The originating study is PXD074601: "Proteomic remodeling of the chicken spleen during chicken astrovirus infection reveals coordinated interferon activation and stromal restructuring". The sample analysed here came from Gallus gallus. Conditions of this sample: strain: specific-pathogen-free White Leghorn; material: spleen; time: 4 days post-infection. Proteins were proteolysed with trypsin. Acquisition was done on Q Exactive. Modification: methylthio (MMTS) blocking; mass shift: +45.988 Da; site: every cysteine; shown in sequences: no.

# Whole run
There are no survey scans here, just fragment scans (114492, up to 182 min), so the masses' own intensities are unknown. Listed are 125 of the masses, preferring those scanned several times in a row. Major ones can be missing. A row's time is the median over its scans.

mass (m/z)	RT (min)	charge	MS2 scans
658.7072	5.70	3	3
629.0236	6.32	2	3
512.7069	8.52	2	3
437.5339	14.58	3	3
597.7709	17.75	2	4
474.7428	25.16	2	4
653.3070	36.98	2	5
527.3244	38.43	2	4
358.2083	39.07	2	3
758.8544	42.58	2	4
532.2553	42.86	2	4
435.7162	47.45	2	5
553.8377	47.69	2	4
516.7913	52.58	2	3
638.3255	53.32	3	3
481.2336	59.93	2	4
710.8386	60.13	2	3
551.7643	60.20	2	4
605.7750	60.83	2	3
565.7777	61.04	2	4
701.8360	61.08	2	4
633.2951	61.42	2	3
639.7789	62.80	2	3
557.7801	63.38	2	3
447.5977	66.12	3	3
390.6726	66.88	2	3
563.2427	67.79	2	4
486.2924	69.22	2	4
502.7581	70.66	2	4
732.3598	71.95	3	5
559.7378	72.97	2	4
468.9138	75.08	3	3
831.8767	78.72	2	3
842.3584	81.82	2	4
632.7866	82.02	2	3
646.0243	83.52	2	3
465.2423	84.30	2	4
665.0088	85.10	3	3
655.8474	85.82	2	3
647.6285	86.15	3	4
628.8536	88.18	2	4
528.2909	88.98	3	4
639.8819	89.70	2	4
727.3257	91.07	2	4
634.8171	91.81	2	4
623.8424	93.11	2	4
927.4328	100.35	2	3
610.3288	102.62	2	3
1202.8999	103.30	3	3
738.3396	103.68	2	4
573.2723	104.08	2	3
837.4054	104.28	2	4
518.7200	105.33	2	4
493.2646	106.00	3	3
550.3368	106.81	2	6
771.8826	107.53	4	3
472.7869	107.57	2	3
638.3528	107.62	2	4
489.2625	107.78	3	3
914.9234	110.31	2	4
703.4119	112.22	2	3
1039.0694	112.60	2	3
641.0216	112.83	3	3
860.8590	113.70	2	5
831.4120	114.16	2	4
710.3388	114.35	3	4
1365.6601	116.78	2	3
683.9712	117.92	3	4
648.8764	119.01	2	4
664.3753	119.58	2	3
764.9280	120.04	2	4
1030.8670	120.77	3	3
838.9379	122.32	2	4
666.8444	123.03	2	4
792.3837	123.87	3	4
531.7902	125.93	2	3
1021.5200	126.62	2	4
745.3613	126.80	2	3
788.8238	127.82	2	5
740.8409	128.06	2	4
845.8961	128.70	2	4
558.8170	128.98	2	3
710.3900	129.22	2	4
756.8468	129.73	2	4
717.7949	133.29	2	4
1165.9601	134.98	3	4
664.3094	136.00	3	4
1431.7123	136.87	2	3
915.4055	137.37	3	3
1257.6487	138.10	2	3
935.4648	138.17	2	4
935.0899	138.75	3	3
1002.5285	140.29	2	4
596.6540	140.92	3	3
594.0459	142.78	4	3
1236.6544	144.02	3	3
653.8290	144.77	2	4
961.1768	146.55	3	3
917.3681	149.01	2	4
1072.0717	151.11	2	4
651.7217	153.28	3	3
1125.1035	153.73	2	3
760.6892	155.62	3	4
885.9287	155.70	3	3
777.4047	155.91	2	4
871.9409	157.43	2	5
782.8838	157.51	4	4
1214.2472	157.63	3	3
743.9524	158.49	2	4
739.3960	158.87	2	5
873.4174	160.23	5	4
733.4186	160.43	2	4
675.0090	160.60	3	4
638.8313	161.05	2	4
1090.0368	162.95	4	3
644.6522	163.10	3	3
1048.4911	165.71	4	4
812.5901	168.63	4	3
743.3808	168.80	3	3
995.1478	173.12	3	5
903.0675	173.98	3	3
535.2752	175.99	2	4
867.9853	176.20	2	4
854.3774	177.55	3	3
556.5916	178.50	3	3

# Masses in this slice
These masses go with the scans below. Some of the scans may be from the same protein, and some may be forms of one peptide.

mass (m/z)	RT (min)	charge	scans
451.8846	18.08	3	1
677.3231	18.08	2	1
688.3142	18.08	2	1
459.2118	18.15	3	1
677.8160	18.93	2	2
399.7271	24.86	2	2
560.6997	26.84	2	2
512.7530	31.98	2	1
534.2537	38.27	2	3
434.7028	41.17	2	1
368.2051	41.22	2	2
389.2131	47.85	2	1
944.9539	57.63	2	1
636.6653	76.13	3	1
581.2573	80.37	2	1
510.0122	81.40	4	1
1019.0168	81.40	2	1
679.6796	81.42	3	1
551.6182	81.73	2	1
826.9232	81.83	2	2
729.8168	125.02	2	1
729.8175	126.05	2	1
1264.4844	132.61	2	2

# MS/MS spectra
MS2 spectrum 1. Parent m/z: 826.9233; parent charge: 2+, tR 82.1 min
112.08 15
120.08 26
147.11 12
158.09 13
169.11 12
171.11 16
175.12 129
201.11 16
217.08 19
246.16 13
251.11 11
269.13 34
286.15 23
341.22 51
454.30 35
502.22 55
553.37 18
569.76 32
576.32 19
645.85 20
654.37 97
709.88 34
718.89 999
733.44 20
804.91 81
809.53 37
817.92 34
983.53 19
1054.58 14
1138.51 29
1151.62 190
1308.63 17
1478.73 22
Best hit: TDERPASYFAVAVAR, secure, 99%
Fragment ions:
mz,ion
120.08,imm. F
158.09,y1-NH3
175.12,y1
217.08,b2
246.16,y2
286.15,int ER
341.22,int AVAV
502.22,b4
569.76,b10++
576.32,y11++
645.85,y12-NH3++
654.37,y12++
709.88,y13-H2O++
718.89,y13++
733.44,y7
817.92,precursor-H2O++
983.53,y9
1054.58,y10
1138.51,b10
1151.62,y11
1308.63,b12
1478.73,b14

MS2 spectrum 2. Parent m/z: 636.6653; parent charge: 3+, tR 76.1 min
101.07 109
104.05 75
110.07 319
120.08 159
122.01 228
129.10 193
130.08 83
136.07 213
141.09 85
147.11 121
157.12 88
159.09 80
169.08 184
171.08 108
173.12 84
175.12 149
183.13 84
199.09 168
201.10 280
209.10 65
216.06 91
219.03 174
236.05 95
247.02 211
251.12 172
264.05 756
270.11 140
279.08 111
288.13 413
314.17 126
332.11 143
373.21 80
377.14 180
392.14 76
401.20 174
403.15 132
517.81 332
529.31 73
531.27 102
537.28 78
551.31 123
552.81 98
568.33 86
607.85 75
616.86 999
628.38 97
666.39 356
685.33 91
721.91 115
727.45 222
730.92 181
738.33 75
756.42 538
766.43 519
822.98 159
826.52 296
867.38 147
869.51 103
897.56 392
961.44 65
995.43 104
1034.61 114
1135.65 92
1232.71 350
Best hit: CNLAEVPTHAVVVRPEK, secure, 99%
Fragment ions:
mz,ion
110.07,imm. H
122.01,a1
147.11,y1
209.10,int HA
236.05,a2
247.02,b2-NH3
264.05,b2
314.17,int LAE
373.21,y3
517.81,y9++
529.31,y4
568.33,y10++
607.85,y11-H2O++
616.86,y11++
628.38,y5
666.39,y12++
721.91,y13-H2O++
727.45,y6
730.92,y13++
766.43,y14++
822.98,y15++
826.52,y7
897.56,y8
1034.61,y9
1135.65,y10
1232.71,y11

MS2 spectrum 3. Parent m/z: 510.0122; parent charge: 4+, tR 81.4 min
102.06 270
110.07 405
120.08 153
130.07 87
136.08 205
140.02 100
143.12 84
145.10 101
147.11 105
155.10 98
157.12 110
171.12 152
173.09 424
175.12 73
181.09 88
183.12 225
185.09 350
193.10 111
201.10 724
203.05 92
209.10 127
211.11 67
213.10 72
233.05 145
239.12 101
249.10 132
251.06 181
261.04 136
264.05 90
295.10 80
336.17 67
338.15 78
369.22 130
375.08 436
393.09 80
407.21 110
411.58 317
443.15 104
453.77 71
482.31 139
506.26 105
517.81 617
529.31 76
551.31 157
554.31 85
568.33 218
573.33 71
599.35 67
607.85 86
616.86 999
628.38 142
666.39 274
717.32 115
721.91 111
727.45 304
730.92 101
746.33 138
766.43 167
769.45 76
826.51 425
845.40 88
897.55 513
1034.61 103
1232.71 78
Relative to scan 2, this peptide measures about 129.05 Da heavier. Shared peaks include scan 2's y9, y9++, y10++, y11, y11++, y12++, y13++ and y14++. Shifted by that mass: that scan's b2 to 393.09 (b3 here).
Best hit: ECNLAEVPTHAVVVRPEK, secure, 99%
Fragment ions:
mz,ion
102.06,a1
110.07,imm. H
147.11,y1
209.10,int HA
261.04,b2-H2O
264.05,int CN
336.17,int PTH
375.08,b3-H2O
393.09,b3
407.21,int PTHA
411.58,y11+++
517.81,y9++
529.31,y4
568.33,y10++
607.85,y11-H2O++
616.86,y11++
628.38,y5
666.39,y12++
721.91,y13-H2O++
727.45,y6
730.92,y13++
766.43,y14++
826.51,y7
897.55,y8
1034.61,y9
1232.71,y11

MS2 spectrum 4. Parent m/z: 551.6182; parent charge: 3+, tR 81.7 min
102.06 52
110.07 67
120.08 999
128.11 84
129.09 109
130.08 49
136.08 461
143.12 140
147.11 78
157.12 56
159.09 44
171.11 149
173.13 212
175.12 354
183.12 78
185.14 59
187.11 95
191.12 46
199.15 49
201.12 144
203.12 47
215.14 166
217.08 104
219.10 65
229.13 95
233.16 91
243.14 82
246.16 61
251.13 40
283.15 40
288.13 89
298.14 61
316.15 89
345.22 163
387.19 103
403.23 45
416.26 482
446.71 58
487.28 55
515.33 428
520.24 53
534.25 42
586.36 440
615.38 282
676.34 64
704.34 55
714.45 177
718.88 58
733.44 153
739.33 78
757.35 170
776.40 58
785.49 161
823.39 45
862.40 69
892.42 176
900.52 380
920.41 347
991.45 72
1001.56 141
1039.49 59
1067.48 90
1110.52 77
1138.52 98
Same neutral mass as scan 1, in a different charge state and at about the same time. The peaks in common include that scan's b2, b10, y1, y2, y7 and y13++.
Best hit: TDERPASYFAVAVAR, secure, 99%
Fragment ions:
mz,ion
102.06,imm. E
120.08,imm. F
136.08,imm. Y
175.12,y1
217.08,b2
229.13,y2-NH3
246.16,y2
345.22,y3
416.26,y4
515.33,y5
534.25,b9++
586.36,y6
718.88,y13++
733.44,y7
739.33,b7-H2O
757.35,b7
776.40,y14++
892.42,a8
920.41,b8
1039.49,a9
1067.48,b9
1110.52,a10
1138.52,b10

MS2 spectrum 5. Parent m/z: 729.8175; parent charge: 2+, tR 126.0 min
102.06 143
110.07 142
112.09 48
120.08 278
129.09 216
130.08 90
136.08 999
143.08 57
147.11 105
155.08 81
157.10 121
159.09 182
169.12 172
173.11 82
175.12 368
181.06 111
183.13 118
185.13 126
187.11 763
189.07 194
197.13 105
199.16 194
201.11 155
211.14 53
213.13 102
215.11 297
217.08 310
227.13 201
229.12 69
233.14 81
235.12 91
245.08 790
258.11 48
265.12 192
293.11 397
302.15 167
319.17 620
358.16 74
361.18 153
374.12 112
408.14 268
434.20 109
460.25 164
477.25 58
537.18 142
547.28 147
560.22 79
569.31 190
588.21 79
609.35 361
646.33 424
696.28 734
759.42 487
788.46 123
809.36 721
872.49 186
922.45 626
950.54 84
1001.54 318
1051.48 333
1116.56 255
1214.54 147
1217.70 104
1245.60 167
Best hit: DEYELLCLDGSR, secure, 99%
Fragment ions:
mz,ion
102.06,imm. E
112.09,imm. R-NH3
136.08,imm. Y
175.12,y1
217.08,a2
229.12,int LD
245.08,b2
265.12,int EY-CO
293.11,int EY
319.17,y3
408.14,b3
434.20,y4
537.18,b4
547.28,y5
696.28,y6
809.36,y7
922.45,y8
1051.48,y9
1214.54,y10
Probable co-eluting peptide: DVEDEILWVGER (2+, m/z 730.36): y3 361.18, y4 460.25, b5 588.21, y5 646.33, y6 759.42, y7 872.49, y8 1001.54, y9 1116.56

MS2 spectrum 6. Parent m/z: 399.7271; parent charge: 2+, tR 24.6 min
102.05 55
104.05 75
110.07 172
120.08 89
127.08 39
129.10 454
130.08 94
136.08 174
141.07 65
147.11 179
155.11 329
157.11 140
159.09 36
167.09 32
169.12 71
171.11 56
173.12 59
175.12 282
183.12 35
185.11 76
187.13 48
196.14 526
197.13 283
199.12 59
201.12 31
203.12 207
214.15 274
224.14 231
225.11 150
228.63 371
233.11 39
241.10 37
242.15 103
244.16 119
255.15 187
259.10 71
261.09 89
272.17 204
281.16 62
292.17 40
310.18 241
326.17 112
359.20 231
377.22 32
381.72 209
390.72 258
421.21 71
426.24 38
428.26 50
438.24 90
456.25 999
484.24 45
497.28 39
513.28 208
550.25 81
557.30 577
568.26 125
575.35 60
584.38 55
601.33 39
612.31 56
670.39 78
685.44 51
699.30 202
Best hit: QLTPSPR, probable, 95%
Fragment ions:
mz,ion
175.12,y1
214.15,a2
224.14,b2-H2O
228.63,y4++
242.15,b2
255.15,y2-NH3
272.17,y2
326.17,b3-NH3
359.20,y3
390.72,precursor-H2O++
456.25,y4
557.30,y5
670.39,y6

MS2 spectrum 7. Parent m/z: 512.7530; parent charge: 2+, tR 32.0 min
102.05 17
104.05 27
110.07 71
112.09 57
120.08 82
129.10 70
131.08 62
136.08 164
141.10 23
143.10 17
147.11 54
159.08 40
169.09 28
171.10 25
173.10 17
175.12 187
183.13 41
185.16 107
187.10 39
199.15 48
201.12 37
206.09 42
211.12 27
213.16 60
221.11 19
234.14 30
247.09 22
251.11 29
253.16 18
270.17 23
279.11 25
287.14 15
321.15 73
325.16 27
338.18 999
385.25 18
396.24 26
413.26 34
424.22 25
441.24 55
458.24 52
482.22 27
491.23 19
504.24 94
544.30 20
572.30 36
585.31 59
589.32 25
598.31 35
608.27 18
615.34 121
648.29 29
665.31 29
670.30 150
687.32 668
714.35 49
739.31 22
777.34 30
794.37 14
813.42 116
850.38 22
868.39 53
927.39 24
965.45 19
Best hit: RANVMDYR, probable, 95%
Fragment ions:
mz,ion
104.05,imm. M
112.09,imm. R-NH3
136.08,imm. Y
175.12,y1
211.12,b2-NH3
321.15,y2-NH3
325.16,b3-NH3
338.18,y2
504.24,precursor-NH3++
572.30,b5
665.31,y5-H2O
670.30,b6-NH3
687.32,b6
868.39,y7

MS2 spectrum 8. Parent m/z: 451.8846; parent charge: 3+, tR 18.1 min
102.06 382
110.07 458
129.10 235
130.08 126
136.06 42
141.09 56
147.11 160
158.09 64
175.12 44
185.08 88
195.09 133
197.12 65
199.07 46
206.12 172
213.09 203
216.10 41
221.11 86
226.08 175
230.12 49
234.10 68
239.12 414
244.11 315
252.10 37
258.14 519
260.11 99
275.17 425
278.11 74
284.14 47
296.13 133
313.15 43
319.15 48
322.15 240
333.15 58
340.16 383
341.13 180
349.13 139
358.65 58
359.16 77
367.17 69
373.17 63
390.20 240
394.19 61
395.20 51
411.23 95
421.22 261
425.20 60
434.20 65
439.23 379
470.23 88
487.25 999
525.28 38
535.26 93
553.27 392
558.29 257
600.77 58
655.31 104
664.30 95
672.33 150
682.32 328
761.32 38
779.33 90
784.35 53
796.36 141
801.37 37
Best hit: HTTVNENAPDQK, secure, 99%
Fragment ions:
mz,ion
102.06,imm. E
110.07,imm. H
221.11,b2-H2O
258.14,y2-NH3
275.17,y2
333.15,b6-NH3++
340.16,b3
373.17,y3-NH3
390.20,y3
421.22,b4-H2O
425.20,b8-H2O++
434.20,b8++
439.23,b4
470.23,y4-NH3
487.25,y4
525.28,a5
535.26,b5-H2O
553.27,b5
558.29,y5
655.31,y6-NH3
664.30,b6-H2O
672.33,y6
682.32,b6
779.33,b7-NH3
784.35,y7-NH3
796.36,b7
801.37,y7

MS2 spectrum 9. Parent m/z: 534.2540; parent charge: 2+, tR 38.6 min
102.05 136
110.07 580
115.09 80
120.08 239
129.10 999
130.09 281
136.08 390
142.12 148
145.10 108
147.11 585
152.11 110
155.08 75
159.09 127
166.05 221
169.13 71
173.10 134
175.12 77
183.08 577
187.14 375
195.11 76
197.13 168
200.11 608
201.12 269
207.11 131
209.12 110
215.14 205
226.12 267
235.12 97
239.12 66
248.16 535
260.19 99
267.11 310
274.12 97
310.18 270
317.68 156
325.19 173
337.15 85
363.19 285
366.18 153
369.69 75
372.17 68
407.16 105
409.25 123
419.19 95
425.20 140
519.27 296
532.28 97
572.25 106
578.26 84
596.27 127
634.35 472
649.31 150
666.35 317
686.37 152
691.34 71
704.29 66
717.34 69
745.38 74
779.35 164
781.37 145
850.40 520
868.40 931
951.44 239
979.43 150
Best hit: AQSDFGVDTK, secure, 99%
Fragment ions:
mz,ion
120.08,imm. F
129.10,y1-H2O
130.09,y1-NH3
147.11,y1
183.08,b2-NH3
200.11,b2
248.16,y2
363.19,y3
419.19,int DFGV
519.27,y5
649.31,y6-NH3
666.35,y6
781.37,y7
850.40,y8-H2O
868.40,y8
979.43,y9-NH3

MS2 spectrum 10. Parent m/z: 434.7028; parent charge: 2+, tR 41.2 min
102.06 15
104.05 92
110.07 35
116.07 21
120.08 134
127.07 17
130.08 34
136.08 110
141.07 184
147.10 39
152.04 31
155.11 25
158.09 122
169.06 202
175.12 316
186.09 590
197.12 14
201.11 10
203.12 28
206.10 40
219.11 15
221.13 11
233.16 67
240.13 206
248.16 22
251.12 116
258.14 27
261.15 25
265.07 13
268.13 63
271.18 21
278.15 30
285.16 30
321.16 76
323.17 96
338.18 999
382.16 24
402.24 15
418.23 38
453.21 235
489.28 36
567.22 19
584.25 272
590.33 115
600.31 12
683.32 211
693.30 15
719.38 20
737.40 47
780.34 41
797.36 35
Best hit: ANVMDYR, secure, 99%
Fragment ions:
mz,ion
104.05,imm. M
136.08,imm. Y
158.09,a2
175.12,y1
268.13,b3-NH3
285.16,b3
321.16,y2-NH3
338.18,y2
453.21,y3
567.22,y4-NH3
584.25,y4
683.32,y5
780.34,y6-NH3
797.36,y6

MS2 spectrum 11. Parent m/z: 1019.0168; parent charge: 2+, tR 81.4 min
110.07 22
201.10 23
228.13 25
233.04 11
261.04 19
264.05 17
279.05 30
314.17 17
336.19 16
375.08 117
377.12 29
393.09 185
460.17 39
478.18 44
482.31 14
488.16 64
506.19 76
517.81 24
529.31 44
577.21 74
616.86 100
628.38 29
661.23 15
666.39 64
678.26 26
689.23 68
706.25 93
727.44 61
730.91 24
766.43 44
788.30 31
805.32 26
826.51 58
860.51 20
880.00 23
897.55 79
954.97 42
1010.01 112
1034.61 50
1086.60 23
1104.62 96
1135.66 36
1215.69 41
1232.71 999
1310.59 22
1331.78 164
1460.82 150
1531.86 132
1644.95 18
Same neutral mass as scan 3, at another charge and at about the same time. Shared peaks include that scan's y8, y9, y9++, y11, y11++, y12++, y13++ and y14++.
Best hit: ECNLAEVPTHAVVVRPEK, secure, 99%
Fragment ions:
mz,ion
110.07,imm. H
228.13,int NL
261.04,b2-H2O
264.05,int CN
279.05,b2
314.17,int LAE
375.08,b3-H2O
393.09,b3
488.16,b4-H2O
517.81,y9++
529.31,y4
577.21,b5
616.86,y11++
628.38,y5
666.39,y12++
678.26,a6
689.23,b6-NH3
706.25,b6
727.44,y6
730.91,y13++
766.43,y14++
788.30,b7-NH3
805.32,b7
826.51,y7
880.00,y16++
897.55,y8
1010.01,precursor-H2O++
1034.61,y9
1135.66,y10
1215.69,y11-NH3
1232.71,y11
1310.59,b12
1331.78,y12
1460.82,y13
1531.86,y14
1644.95,y15

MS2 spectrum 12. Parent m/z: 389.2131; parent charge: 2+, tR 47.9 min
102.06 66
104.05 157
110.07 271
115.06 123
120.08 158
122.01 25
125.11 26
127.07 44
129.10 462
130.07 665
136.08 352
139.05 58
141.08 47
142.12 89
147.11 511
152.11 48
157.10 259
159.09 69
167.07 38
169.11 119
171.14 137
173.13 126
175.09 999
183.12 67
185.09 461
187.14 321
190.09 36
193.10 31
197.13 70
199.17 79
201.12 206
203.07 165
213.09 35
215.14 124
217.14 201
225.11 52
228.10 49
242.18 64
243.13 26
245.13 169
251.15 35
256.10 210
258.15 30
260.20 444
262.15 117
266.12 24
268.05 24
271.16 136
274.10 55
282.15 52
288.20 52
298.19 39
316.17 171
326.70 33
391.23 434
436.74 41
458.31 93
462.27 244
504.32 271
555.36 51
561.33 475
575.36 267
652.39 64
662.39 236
Best hit: DSAIMLK, secure, 99%
Fragment ions:
mz,ion
104.05,imm. M
147.11,y1
203.07,b2
256.10,b3-H2O
260.20,y2
274.10,b3
316.17,int AIM
391.23,y3
504.32,y4
575.36,y5
662.39,y6

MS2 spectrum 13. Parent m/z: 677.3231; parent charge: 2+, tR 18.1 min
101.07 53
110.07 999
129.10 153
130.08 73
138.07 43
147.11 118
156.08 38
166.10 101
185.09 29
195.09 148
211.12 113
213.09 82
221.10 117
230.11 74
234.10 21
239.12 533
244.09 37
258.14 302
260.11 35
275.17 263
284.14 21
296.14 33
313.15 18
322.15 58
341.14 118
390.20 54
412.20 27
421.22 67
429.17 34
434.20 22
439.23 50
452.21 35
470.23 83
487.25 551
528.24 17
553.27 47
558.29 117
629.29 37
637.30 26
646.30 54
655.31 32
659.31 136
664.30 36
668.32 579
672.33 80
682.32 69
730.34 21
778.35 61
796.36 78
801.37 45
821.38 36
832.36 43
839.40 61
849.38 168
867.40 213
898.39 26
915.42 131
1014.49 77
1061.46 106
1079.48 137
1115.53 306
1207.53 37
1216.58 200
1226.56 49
Same neutral mass as scan 8, in a different charge state and at about the same time. Recurring here: scan 8's b7, b8++, y2, y3, y4, y5, y6 and y7.
Best hit: HTTVNENAPDQK, secure, 99%
Fragment ions:
mz,ion
110.07,imm. H
130.08,y1-NH3
147.11,y1
185.09,int PD-CO
211.12,a2
213.09,int PD
221.10,b2-H2O
239.12,b2
244.09,int NE
258.14,y2-NH3
275.17,y2
322.15,b3-H2O
341.14,int PDQ
390.20,y3
421.22,b4-H2O
429.17,int NENA
434.20,b8++
439.23,b4
470.23,y4-NH3
487.25,y4
553.27,b5
558.29,y5
655.31,y6-NH3
664.30,b6-H2O
668.32,precursor-H2O++
672.33,y6
682.32,b6
778.35,b7-H2O
796.36,b7
801.37,y7
839.40,a8
849.38,b8-H2O
867.40,b8
898.39,y8-NH3
915.42,y8
1014.49,y9
1061.46,b10-H2O
1079.48,b10
1115.53,y10
1207.53,b11
1216.58,y11

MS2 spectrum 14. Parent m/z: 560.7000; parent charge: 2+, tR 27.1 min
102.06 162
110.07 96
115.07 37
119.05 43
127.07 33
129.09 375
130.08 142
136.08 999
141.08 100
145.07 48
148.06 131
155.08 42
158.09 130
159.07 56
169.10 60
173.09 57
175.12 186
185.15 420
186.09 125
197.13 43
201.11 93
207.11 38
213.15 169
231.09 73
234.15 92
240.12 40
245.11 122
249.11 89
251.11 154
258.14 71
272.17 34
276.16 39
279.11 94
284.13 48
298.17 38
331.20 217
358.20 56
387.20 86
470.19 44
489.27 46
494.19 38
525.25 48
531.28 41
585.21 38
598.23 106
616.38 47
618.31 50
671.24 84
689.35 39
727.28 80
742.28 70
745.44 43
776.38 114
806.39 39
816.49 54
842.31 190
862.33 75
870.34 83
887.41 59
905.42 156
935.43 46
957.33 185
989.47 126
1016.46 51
Best hit: YDDESQCSK, secure, 99%
Fragment ions:
mz,ion
102.06,imm. E
136.08,imm. Y
234.15,y2
251.11,a2
494.19,y4-NH3
598.23,y5
727.28,y6
842.31,y7
957.33,y8

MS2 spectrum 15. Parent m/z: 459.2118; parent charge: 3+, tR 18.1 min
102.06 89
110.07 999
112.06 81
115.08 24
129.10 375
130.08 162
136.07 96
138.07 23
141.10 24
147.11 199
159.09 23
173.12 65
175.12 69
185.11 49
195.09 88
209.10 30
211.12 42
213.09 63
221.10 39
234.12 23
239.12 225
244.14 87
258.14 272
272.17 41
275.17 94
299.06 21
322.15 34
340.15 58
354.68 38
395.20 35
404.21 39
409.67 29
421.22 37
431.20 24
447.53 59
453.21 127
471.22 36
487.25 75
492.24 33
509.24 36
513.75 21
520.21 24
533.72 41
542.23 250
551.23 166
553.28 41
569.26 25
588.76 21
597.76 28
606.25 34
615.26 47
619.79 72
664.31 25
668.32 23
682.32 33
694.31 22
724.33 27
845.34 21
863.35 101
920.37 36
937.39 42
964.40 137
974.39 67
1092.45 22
Against scan 8, this peptide measures about 21.98 Da heavier. Shared peaks include scan 8's b5, b6 and y2. Moved by the same mass: scan 8's y4 to 509.24, y6 to 694.31.
Best hit: HTTVNENAPDQK with a sodium ion in place of a proton (+21.982 Da); the site is not settled, probable, 90%
Fragment ions:
mz,ion
102.06,imm. E
110.07,imm. H
130.08,y1-NH3
147.11,y1
211.12,a2
221.10,b2-H2O
258.14,y2-NH3
275.17,y2
322.15,b3-H2O
421.22,b4-H2O
453.21,precursor-H2O+++
509.24,y4
542.23,b10-H2O++
551.23,b10++
553.28,b5
569.26,y10++
606.25,b11-H2O++
615.26,b11++
619.79,y11++
664.31,b6-H2O
682.32,b6
694.31,y6
920.37,y8-NH3
937.39,y8

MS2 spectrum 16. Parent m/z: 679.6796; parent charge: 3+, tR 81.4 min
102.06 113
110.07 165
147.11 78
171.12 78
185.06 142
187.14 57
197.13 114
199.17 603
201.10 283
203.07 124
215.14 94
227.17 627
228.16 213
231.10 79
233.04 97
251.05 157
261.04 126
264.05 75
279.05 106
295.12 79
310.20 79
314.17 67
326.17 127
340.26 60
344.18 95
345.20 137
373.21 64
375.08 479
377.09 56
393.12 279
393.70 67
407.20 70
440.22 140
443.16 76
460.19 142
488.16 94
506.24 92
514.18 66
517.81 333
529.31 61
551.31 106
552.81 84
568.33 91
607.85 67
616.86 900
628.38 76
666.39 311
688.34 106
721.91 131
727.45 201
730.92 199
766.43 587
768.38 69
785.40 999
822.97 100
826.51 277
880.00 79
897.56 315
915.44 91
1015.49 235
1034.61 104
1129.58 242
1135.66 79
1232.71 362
The same neutral mass as scan 11, in a different charge state and at about the same time. The peaks in common include that scan's y9++, y10, y11, y11++, y12++, y13++, y14++ and y16++.
Best hit: ECNLAEVPTHAVVVRPEK, secure, 99%
Fragment ions:
mz,ion
102.06,a1
110.07,imm. H
197.13,int VP
251.05,a2
261.04,b2-H2O
279.05,b2
314.17,int LAE
326.17,int EVP
373.21,y3
375.08,b3-H2O
407.20,int PTHA
488.16,b4-H2O
517.81,y9++
529.31,y4
568.33,y10++
607.85,y11-H2O++
616.86,y11++
628.38,y5
666.39,y12++
721.91,y13-H2O++
727.45,y6
730.92,y13++
766.43,y14++
822.97,y15++
826.51,y7
880.00,y16++
1034.61,y9
1135.66,y10
1232.71,y11

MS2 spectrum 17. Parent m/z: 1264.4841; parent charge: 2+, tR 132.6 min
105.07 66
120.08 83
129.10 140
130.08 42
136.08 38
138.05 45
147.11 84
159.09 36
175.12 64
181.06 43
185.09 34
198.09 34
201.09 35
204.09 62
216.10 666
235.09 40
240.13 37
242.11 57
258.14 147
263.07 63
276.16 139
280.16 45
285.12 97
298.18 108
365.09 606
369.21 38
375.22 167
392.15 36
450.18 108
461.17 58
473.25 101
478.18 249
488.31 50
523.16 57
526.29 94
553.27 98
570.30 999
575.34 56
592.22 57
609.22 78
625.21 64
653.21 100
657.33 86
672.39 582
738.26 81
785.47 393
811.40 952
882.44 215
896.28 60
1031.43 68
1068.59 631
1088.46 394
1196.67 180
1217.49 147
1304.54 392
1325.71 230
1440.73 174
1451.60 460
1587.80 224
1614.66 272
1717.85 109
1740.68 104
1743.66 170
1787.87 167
Best hit: TGTCNFDEYFSEGCAPGSPPNSR, secure, 99%
Fragment ions:
mz,ion
120.08,imm. F
136.08,imm. Y
175.12,y1
185.09,int SP
242.11,b3-H2O
392.15,int FDE
473.25,y4
523.16,b5
553.27,y5-NH3
570.30,y5
653.21,b6-NH3
657.33,y6
811.40,y8
882.44,y9
896.28,b8-H2O
1031.43,y10
1088.46,y11
1217.49,y12
1304.54,y13
1451.60,y14
1614.66,y15
Probable co-eluting peptide: SQCIMEAEFDEKPADLPSLVEK (2+, m/z 1263.08): y1 147.11, b2 216.10, y2 276.16, b3 365.09, y3 375.22, b4 478.18, y4 488.31, b5 609.22, y6 672.39, b6 738.26, y10 1068.59

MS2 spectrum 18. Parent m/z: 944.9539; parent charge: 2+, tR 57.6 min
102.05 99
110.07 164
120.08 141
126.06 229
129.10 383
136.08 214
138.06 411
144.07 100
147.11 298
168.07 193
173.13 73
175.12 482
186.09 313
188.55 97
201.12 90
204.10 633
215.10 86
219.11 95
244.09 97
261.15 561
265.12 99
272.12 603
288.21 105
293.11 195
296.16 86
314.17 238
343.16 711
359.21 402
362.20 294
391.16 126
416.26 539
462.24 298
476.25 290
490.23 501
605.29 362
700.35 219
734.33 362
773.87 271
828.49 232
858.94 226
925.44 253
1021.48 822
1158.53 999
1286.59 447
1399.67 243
Best hit: GDVAFIQHSTVEENTGGK, secure, 99%
Fragment ions:
mz,ion
110.07,imm. H
120.08,imm. F
129.10,y1-H2O
147.11,y1
173.13,int TV-CO
201.12,int TV
215.10,int DV
219.11,int AF
244.09,int EN
261.15,y3
272.12,b3
343.16,b4
362.20,y4
462.24,a5
476.25,y5
490.23,b5
605.29,y6
700.35,y13++
734.33,y7
773.87,y14++
858.94,y16++
1021.48,y10
1158.53,y11
1286.59,y12
1399.67,y13

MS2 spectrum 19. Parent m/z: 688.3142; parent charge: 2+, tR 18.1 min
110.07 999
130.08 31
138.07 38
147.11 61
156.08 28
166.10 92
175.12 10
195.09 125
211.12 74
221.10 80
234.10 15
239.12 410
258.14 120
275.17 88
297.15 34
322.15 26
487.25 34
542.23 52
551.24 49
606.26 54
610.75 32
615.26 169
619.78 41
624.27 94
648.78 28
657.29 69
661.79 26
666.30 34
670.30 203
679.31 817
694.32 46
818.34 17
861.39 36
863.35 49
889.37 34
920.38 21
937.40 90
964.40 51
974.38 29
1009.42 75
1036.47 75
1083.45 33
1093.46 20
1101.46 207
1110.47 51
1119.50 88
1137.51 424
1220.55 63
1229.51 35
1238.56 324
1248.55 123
The same neutral mass as scan 15, in a different charge state and at about the same time. A modification may sit on another residue here, which would move the fragments between the two sites. Shared peaks include scan 15's b10++, b11++, y1, y2, y8 and y11++.
Best hit: HTTVNENAPDQK, carrying a sodium ion in place of a proton (+21.982 Da) at an undetermined site, probable, 90%
Fragment ions:
mz,ion
110.07,imm. H
130.08,y1-NH3
147.11,y1
211.12,a2
221.10,b2-H2O
239.12,b2
258.14,y2-NH3
275.17,y2
322.15,b3-H2O
487.25,y4
542.23,b10-H2O++
551.24,b10++
606.26,b11-H2O++
615.26,b11++
619.78,y11++
679.31,precursor-H2O++
818.34,b7
861.39,a8
889.37,b8
920.38,y8-NH3
937.40,y8
1036.47,y9
1083.45,b10-H2O
1101.46,b10
1119.50,y10-H2O
1137.51,y10
1220.55,y11-H2O
1229.51,b11
1238.56,y11

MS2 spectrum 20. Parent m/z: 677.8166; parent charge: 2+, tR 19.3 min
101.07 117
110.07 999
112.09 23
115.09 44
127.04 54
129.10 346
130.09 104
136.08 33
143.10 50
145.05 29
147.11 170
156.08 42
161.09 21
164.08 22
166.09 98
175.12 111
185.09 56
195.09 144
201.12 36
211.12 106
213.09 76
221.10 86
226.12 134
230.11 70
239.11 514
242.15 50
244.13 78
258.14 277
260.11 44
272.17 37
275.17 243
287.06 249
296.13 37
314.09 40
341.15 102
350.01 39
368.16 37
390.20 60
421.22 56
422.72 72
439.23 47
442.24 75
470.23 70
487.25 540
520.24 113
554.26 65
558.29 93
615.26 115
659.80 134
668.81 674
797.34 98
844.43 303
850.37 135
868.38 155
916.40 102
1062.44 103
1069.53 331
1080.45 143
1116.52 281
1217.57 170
Against scan 8, the neutral mass is about 0.99 Da heavier. Recurring here: that scan's b4, y2, y3, y4 and y5. Shifted by that mass: scan 8's b5 to 554.26, b7 to 797.34.
Best hit: HTTVN[Deamidated]ENAPDQK, probable, 90% / HTTVNEN[Deamidated]APDQK, outside chance, 5%
These differ only in where the modification sits.
Fragment ions for the leading candidate:
mz,ion
101.07,imm. Q
110.07,imm. H
129.10,y1-H2O
130.09,y1-NH3
185.09,int PD-CO
201.12,int TV
211.12,a2
213.09,int PD
221.10,b2-H2O
239.11,b2
258.14,y2-NH3
275.17,y2
341.15,int PDQ
390.20,y3
421.22,b4-H2O
439.23,b4
470.23,y4-NH3
487.25,y4
554.26,b5
558.29,y5
668.81,precursor-H2O++
797.34,b7
850.37,b8-H2O
868.38,b8
916.40,y8
1062.44,b10-H2O
1080.45,b10
1116.52,y10
1217.57,y11

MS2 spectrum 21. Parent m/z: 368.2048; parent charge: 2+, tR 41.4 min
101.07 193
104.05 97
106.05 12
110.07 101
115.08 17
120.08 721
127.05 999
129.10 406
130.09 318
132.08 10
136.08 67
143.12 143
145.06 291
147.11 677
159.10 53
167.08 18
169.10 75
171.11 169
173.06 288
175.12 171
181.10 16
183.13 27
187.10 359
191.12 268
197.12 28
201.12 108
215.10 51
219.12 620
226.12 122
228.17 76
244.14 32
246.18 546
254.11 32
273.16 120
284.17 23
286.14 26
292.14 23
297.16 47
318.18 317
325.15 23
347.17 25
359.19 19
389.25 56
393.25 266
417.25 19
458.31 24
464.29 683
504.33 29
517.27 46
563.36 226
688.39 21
Best hit: GDVAFVK, probable, 95%
Fragment ions:
mz,ion
120.08,imm. F
129.10,y1-H2O
130.09,y1-NH3
145.06,a2
147.11,y1
171.11,int VA
215.10,int DV
228.17,y2-H2O
246.18,y2
254.11,b3-H2O
286.14,int DVA
318.18,int VAF
325.15,b4-H2O
393.25,y3
417.25,int VAFV
464.29,y4
563.36,y5

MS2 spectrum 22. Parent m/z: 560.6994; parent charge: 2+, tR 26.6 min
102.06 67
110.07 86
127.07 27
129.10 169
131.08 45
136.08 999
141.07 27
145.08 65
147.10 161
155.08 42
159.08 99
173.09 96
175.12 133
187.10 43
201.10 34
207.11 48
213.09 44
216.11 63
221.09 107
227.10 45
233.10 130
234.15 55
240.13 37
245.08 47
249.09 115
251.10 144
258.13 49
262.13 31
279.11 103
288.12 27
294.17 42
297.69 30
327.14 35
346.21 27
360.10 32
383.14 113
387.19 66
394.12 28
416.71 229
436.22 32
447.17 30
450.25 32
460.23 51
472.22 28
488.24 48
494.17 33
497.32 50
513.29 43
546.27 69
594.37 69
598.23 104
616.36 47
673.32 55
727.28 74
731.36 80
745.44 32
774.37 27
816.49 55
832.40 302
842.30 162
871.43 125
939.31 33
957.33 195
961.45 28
Same precursor as scan 14. Recurring here: scan 14's y5, y6, y7 and y8.
Best hit: YDDESQCSK, secure, 99%
Fragment ions:
mz,ion
102.06,imm. E
136.08,imm. Y
251.10,a2
360.10,int DDE
383.14,y3
394.12,b3
494.17,y4-NH3
598.23,y5
727.28,y6
842.30,y7
939.31,y8-H2O
957.33,y8

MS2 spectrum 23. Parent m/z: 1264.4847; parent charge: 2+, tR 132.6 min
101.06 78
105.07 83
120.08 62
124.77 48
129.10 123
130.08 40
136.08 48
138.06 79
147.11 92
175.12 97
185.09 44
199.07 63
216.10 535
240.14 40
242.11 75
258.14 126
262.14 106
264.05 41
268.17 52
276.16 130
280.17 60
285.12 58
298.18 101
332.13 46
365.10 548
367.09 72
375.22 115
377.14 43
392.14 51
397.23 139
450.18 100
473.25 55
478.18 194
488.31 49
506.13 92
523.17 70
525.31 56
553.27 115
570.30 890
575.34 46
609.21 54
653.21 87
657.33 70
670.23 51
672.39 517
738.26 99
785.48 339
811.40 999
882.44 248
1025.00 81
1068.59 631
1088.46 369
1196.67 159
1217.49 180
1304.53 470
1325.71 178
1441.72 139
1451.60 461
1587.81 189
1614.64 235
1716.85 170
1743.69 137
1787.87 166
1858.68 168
Same precursor as scan 17 and at about the same time. The peaks in common include scan 17's y6, y8, y9, y11, y12, y13, y14 and y15.
Best hit: TGTCNFDEYFSEGCAPGSPPNSR, secure, 99%
Fragment ions:
mz,ion
120.08,imm. F
136.08,imm. Y
175.12,y1
185.09,int SP
242.11,b3-H2O
264.05,int CN
392.14,int FDE
473.25,y4
506.13,b5-NH3
523.17,b5
553.27,y5-NH3
570.30,y5
653.21,b6-NH3
657.33,y6
670.23,b6
811.40,y8
882.44,y9
1088.46,y11
1217.49,y12
1304.53,y13
1451.60,y14
1614.64,y15
1743.69,y16
Probable co-eluting peptide: SQCIMEAEFDEKPADLPSLVEK (2+, m/z 1263.08): y1 147.11, b2 216.10, y2 276.16, b3 365.10, y3 375.22, b4 478.18, y4 488.31, y5 575.34, b5 609.21, y6 672.39, b6 738.26, y7 785.48, y10 1068.59

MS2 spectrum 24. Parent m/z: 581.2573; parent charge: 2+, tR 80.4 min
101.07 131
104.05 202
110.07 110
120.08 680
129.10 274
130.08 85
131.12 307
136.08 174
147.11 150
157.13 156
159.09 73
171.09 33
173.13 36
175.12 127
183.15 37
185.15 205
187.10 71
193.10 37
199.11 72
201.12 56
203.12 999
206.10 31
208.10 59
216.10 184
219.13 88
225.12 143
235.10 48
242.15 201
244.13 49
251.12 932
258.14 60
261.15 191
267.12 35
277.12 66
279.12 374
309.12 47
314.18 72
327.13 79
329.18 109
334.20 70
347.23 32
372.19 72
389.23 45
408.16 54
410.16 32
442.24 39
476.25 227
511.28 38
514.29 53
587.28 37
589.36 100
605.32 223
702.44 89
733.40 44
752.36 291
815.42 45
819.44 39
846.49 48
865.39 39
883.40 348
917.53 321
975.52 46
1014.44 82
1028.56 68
Best hit: FMMFESQNK, secure, 99%
Fragment ions:
mz,ion
104.05,imm. M
120.08,imm. F
147.11,y1
244.13,y2-NH3
251.12,a2
261.15,y2
279.12,b2
372.19,y3-NH3
408.16,int MFE
410.16,b3
476.25,y4
587.28,y5-H2O
752.36,y6
865.39,y7-H2O
883.40,y7
1014.44,y8

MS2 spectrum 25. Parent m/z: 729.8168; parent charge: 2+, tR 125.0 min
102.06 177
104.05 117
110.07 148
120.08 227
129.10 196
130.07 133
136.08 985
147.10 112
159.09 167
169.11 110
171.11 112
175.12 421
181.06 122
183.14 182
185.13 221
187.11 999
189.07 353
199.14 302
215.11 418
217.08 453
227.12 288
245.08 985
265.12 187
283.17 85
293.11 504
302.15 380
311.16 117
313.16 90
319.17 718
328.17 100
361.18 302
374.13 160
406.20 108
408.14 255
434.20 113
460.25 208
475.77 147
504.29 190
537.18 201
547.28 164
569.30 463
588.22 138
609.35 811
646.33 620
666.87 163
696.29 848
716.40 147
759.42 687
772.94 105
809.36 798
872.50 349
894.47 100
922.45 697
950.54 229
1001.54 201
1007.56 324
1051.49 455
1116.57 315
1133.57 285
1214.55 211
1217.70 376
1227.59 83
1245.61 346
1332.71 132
The same precursor as scan 5. Shared peaks include scan 5's y3, y4, y5, y6, y7, y8, y9 and y10.
Best hit: DEYELLCLDGSR, secure, 99%
Fragment ions:
mz,ion
102.06,imm. E
136.08,imm. Y
175.12,y1
217.08,a2
245.08,b2
319.17,y3
406.20,int YEL
408.14,b3
434.20,y4
537.18,b4
547.28,y5
696.29,y6
809.36,y7
922.45,y8
1051.49,y9
1214.55,y10
Probable co-eluting peptide: MGLVDQLVDPLGPGVKPPEAR (3+, m/z 730.06): b2 189.07, b3 302.15, y5 569.30, y9 950.54, y10 1007.56, y12 1217.70

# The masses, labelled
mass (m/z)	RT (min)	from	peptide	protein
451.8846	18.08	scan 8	HTTVNENAPDQK	Ovotransferrin (P02789)
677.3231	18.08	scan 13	HTTVNENAPDQK	Ovotransferrin (P02789)
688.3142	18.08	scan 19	HTTVNENAPDQK, carrying a sodium ion in place of a proton (+21.982 Da) at an undetermined site	Ovotransferrin (P02789)
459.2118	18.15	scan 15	HTTVNENAPDQK + a sodium ion in place of a proton (+21.982 Da) (site open)	Ovotransferrin (P02789)
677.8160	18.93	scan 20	HTTVN[Deamidated]ENAPDQK (site uncertain)	Ovotransferrin (P02789)
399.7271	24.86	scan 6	QLTPSPR	Ovotransferrin (P02789) (or a close relative)
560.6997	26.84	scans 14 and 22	YDDESQCSK	Ovotransferrin (P02789)
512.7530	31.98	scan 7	RANVMDYR	Ovotransferrin (P02789)
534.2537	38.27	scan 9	AQSDFGVDTK	Ovotransferrin (P02789)
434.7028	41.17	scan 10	ANVMDYR	Ovotransferrin (P02789)
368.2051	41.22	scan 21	GDVAFVK	Ovotransferrin (P02789)
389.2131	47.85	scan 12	DSAIMLK	Ovotransferrin (P02789)
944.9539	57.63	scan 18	GDVAFIQHSTVEENTGGK	Ovotransferrin (P02789)
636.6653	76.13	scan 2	CNLAEVPTHAVVVRPEK	Ovotransferrin (P02789)
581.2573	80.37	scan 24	FMMFESQNK	Ovotransferrin (P02789)
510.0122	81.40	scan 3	ECNLAEVPTHAVVVRPEK	Ovotransferrin (P02789)
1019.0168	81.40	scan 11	ECNLAEVPTHAVVVRPEK	Ovotransferrin (P02789)
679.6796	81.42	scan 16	ECNLAEVPTHAVVVRPEK	Ovotransferrin (P02789)
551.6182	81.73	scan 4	TDERPASYFAVAVAR	Ovotransferrin (P02789)
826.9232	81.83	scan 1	TDERPASYFAVAVAR	Ovotransferrin (P02789)
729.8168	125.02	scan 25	DEYELLCLDGSR	Ovotransferrin (P02789)
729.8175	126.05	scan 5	DEYELLCLDGSR	Ovotransferrin (P02789)
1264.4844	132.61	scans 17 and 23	TGTCNFDEYFSEGCAPGSPPNSR	Ovotransferrin (P02789)

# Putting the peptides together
- Scans 1, 2, 3, 4, 5, 6, 7, 8, 9, 10, 11, 12, 13, 14, 15, 16, 17, 18, 19, 20, 21, 22, 23, 24 and 25: 15 peptides of Ovotransferrin (P02789). These scans cover residues 222-252, 289-298, 321-327, 354-360, 434-457, 494-516, 554-571, 594-619 and 644-652 of its 705 residues. 1 of the peptides could also come from a close relative.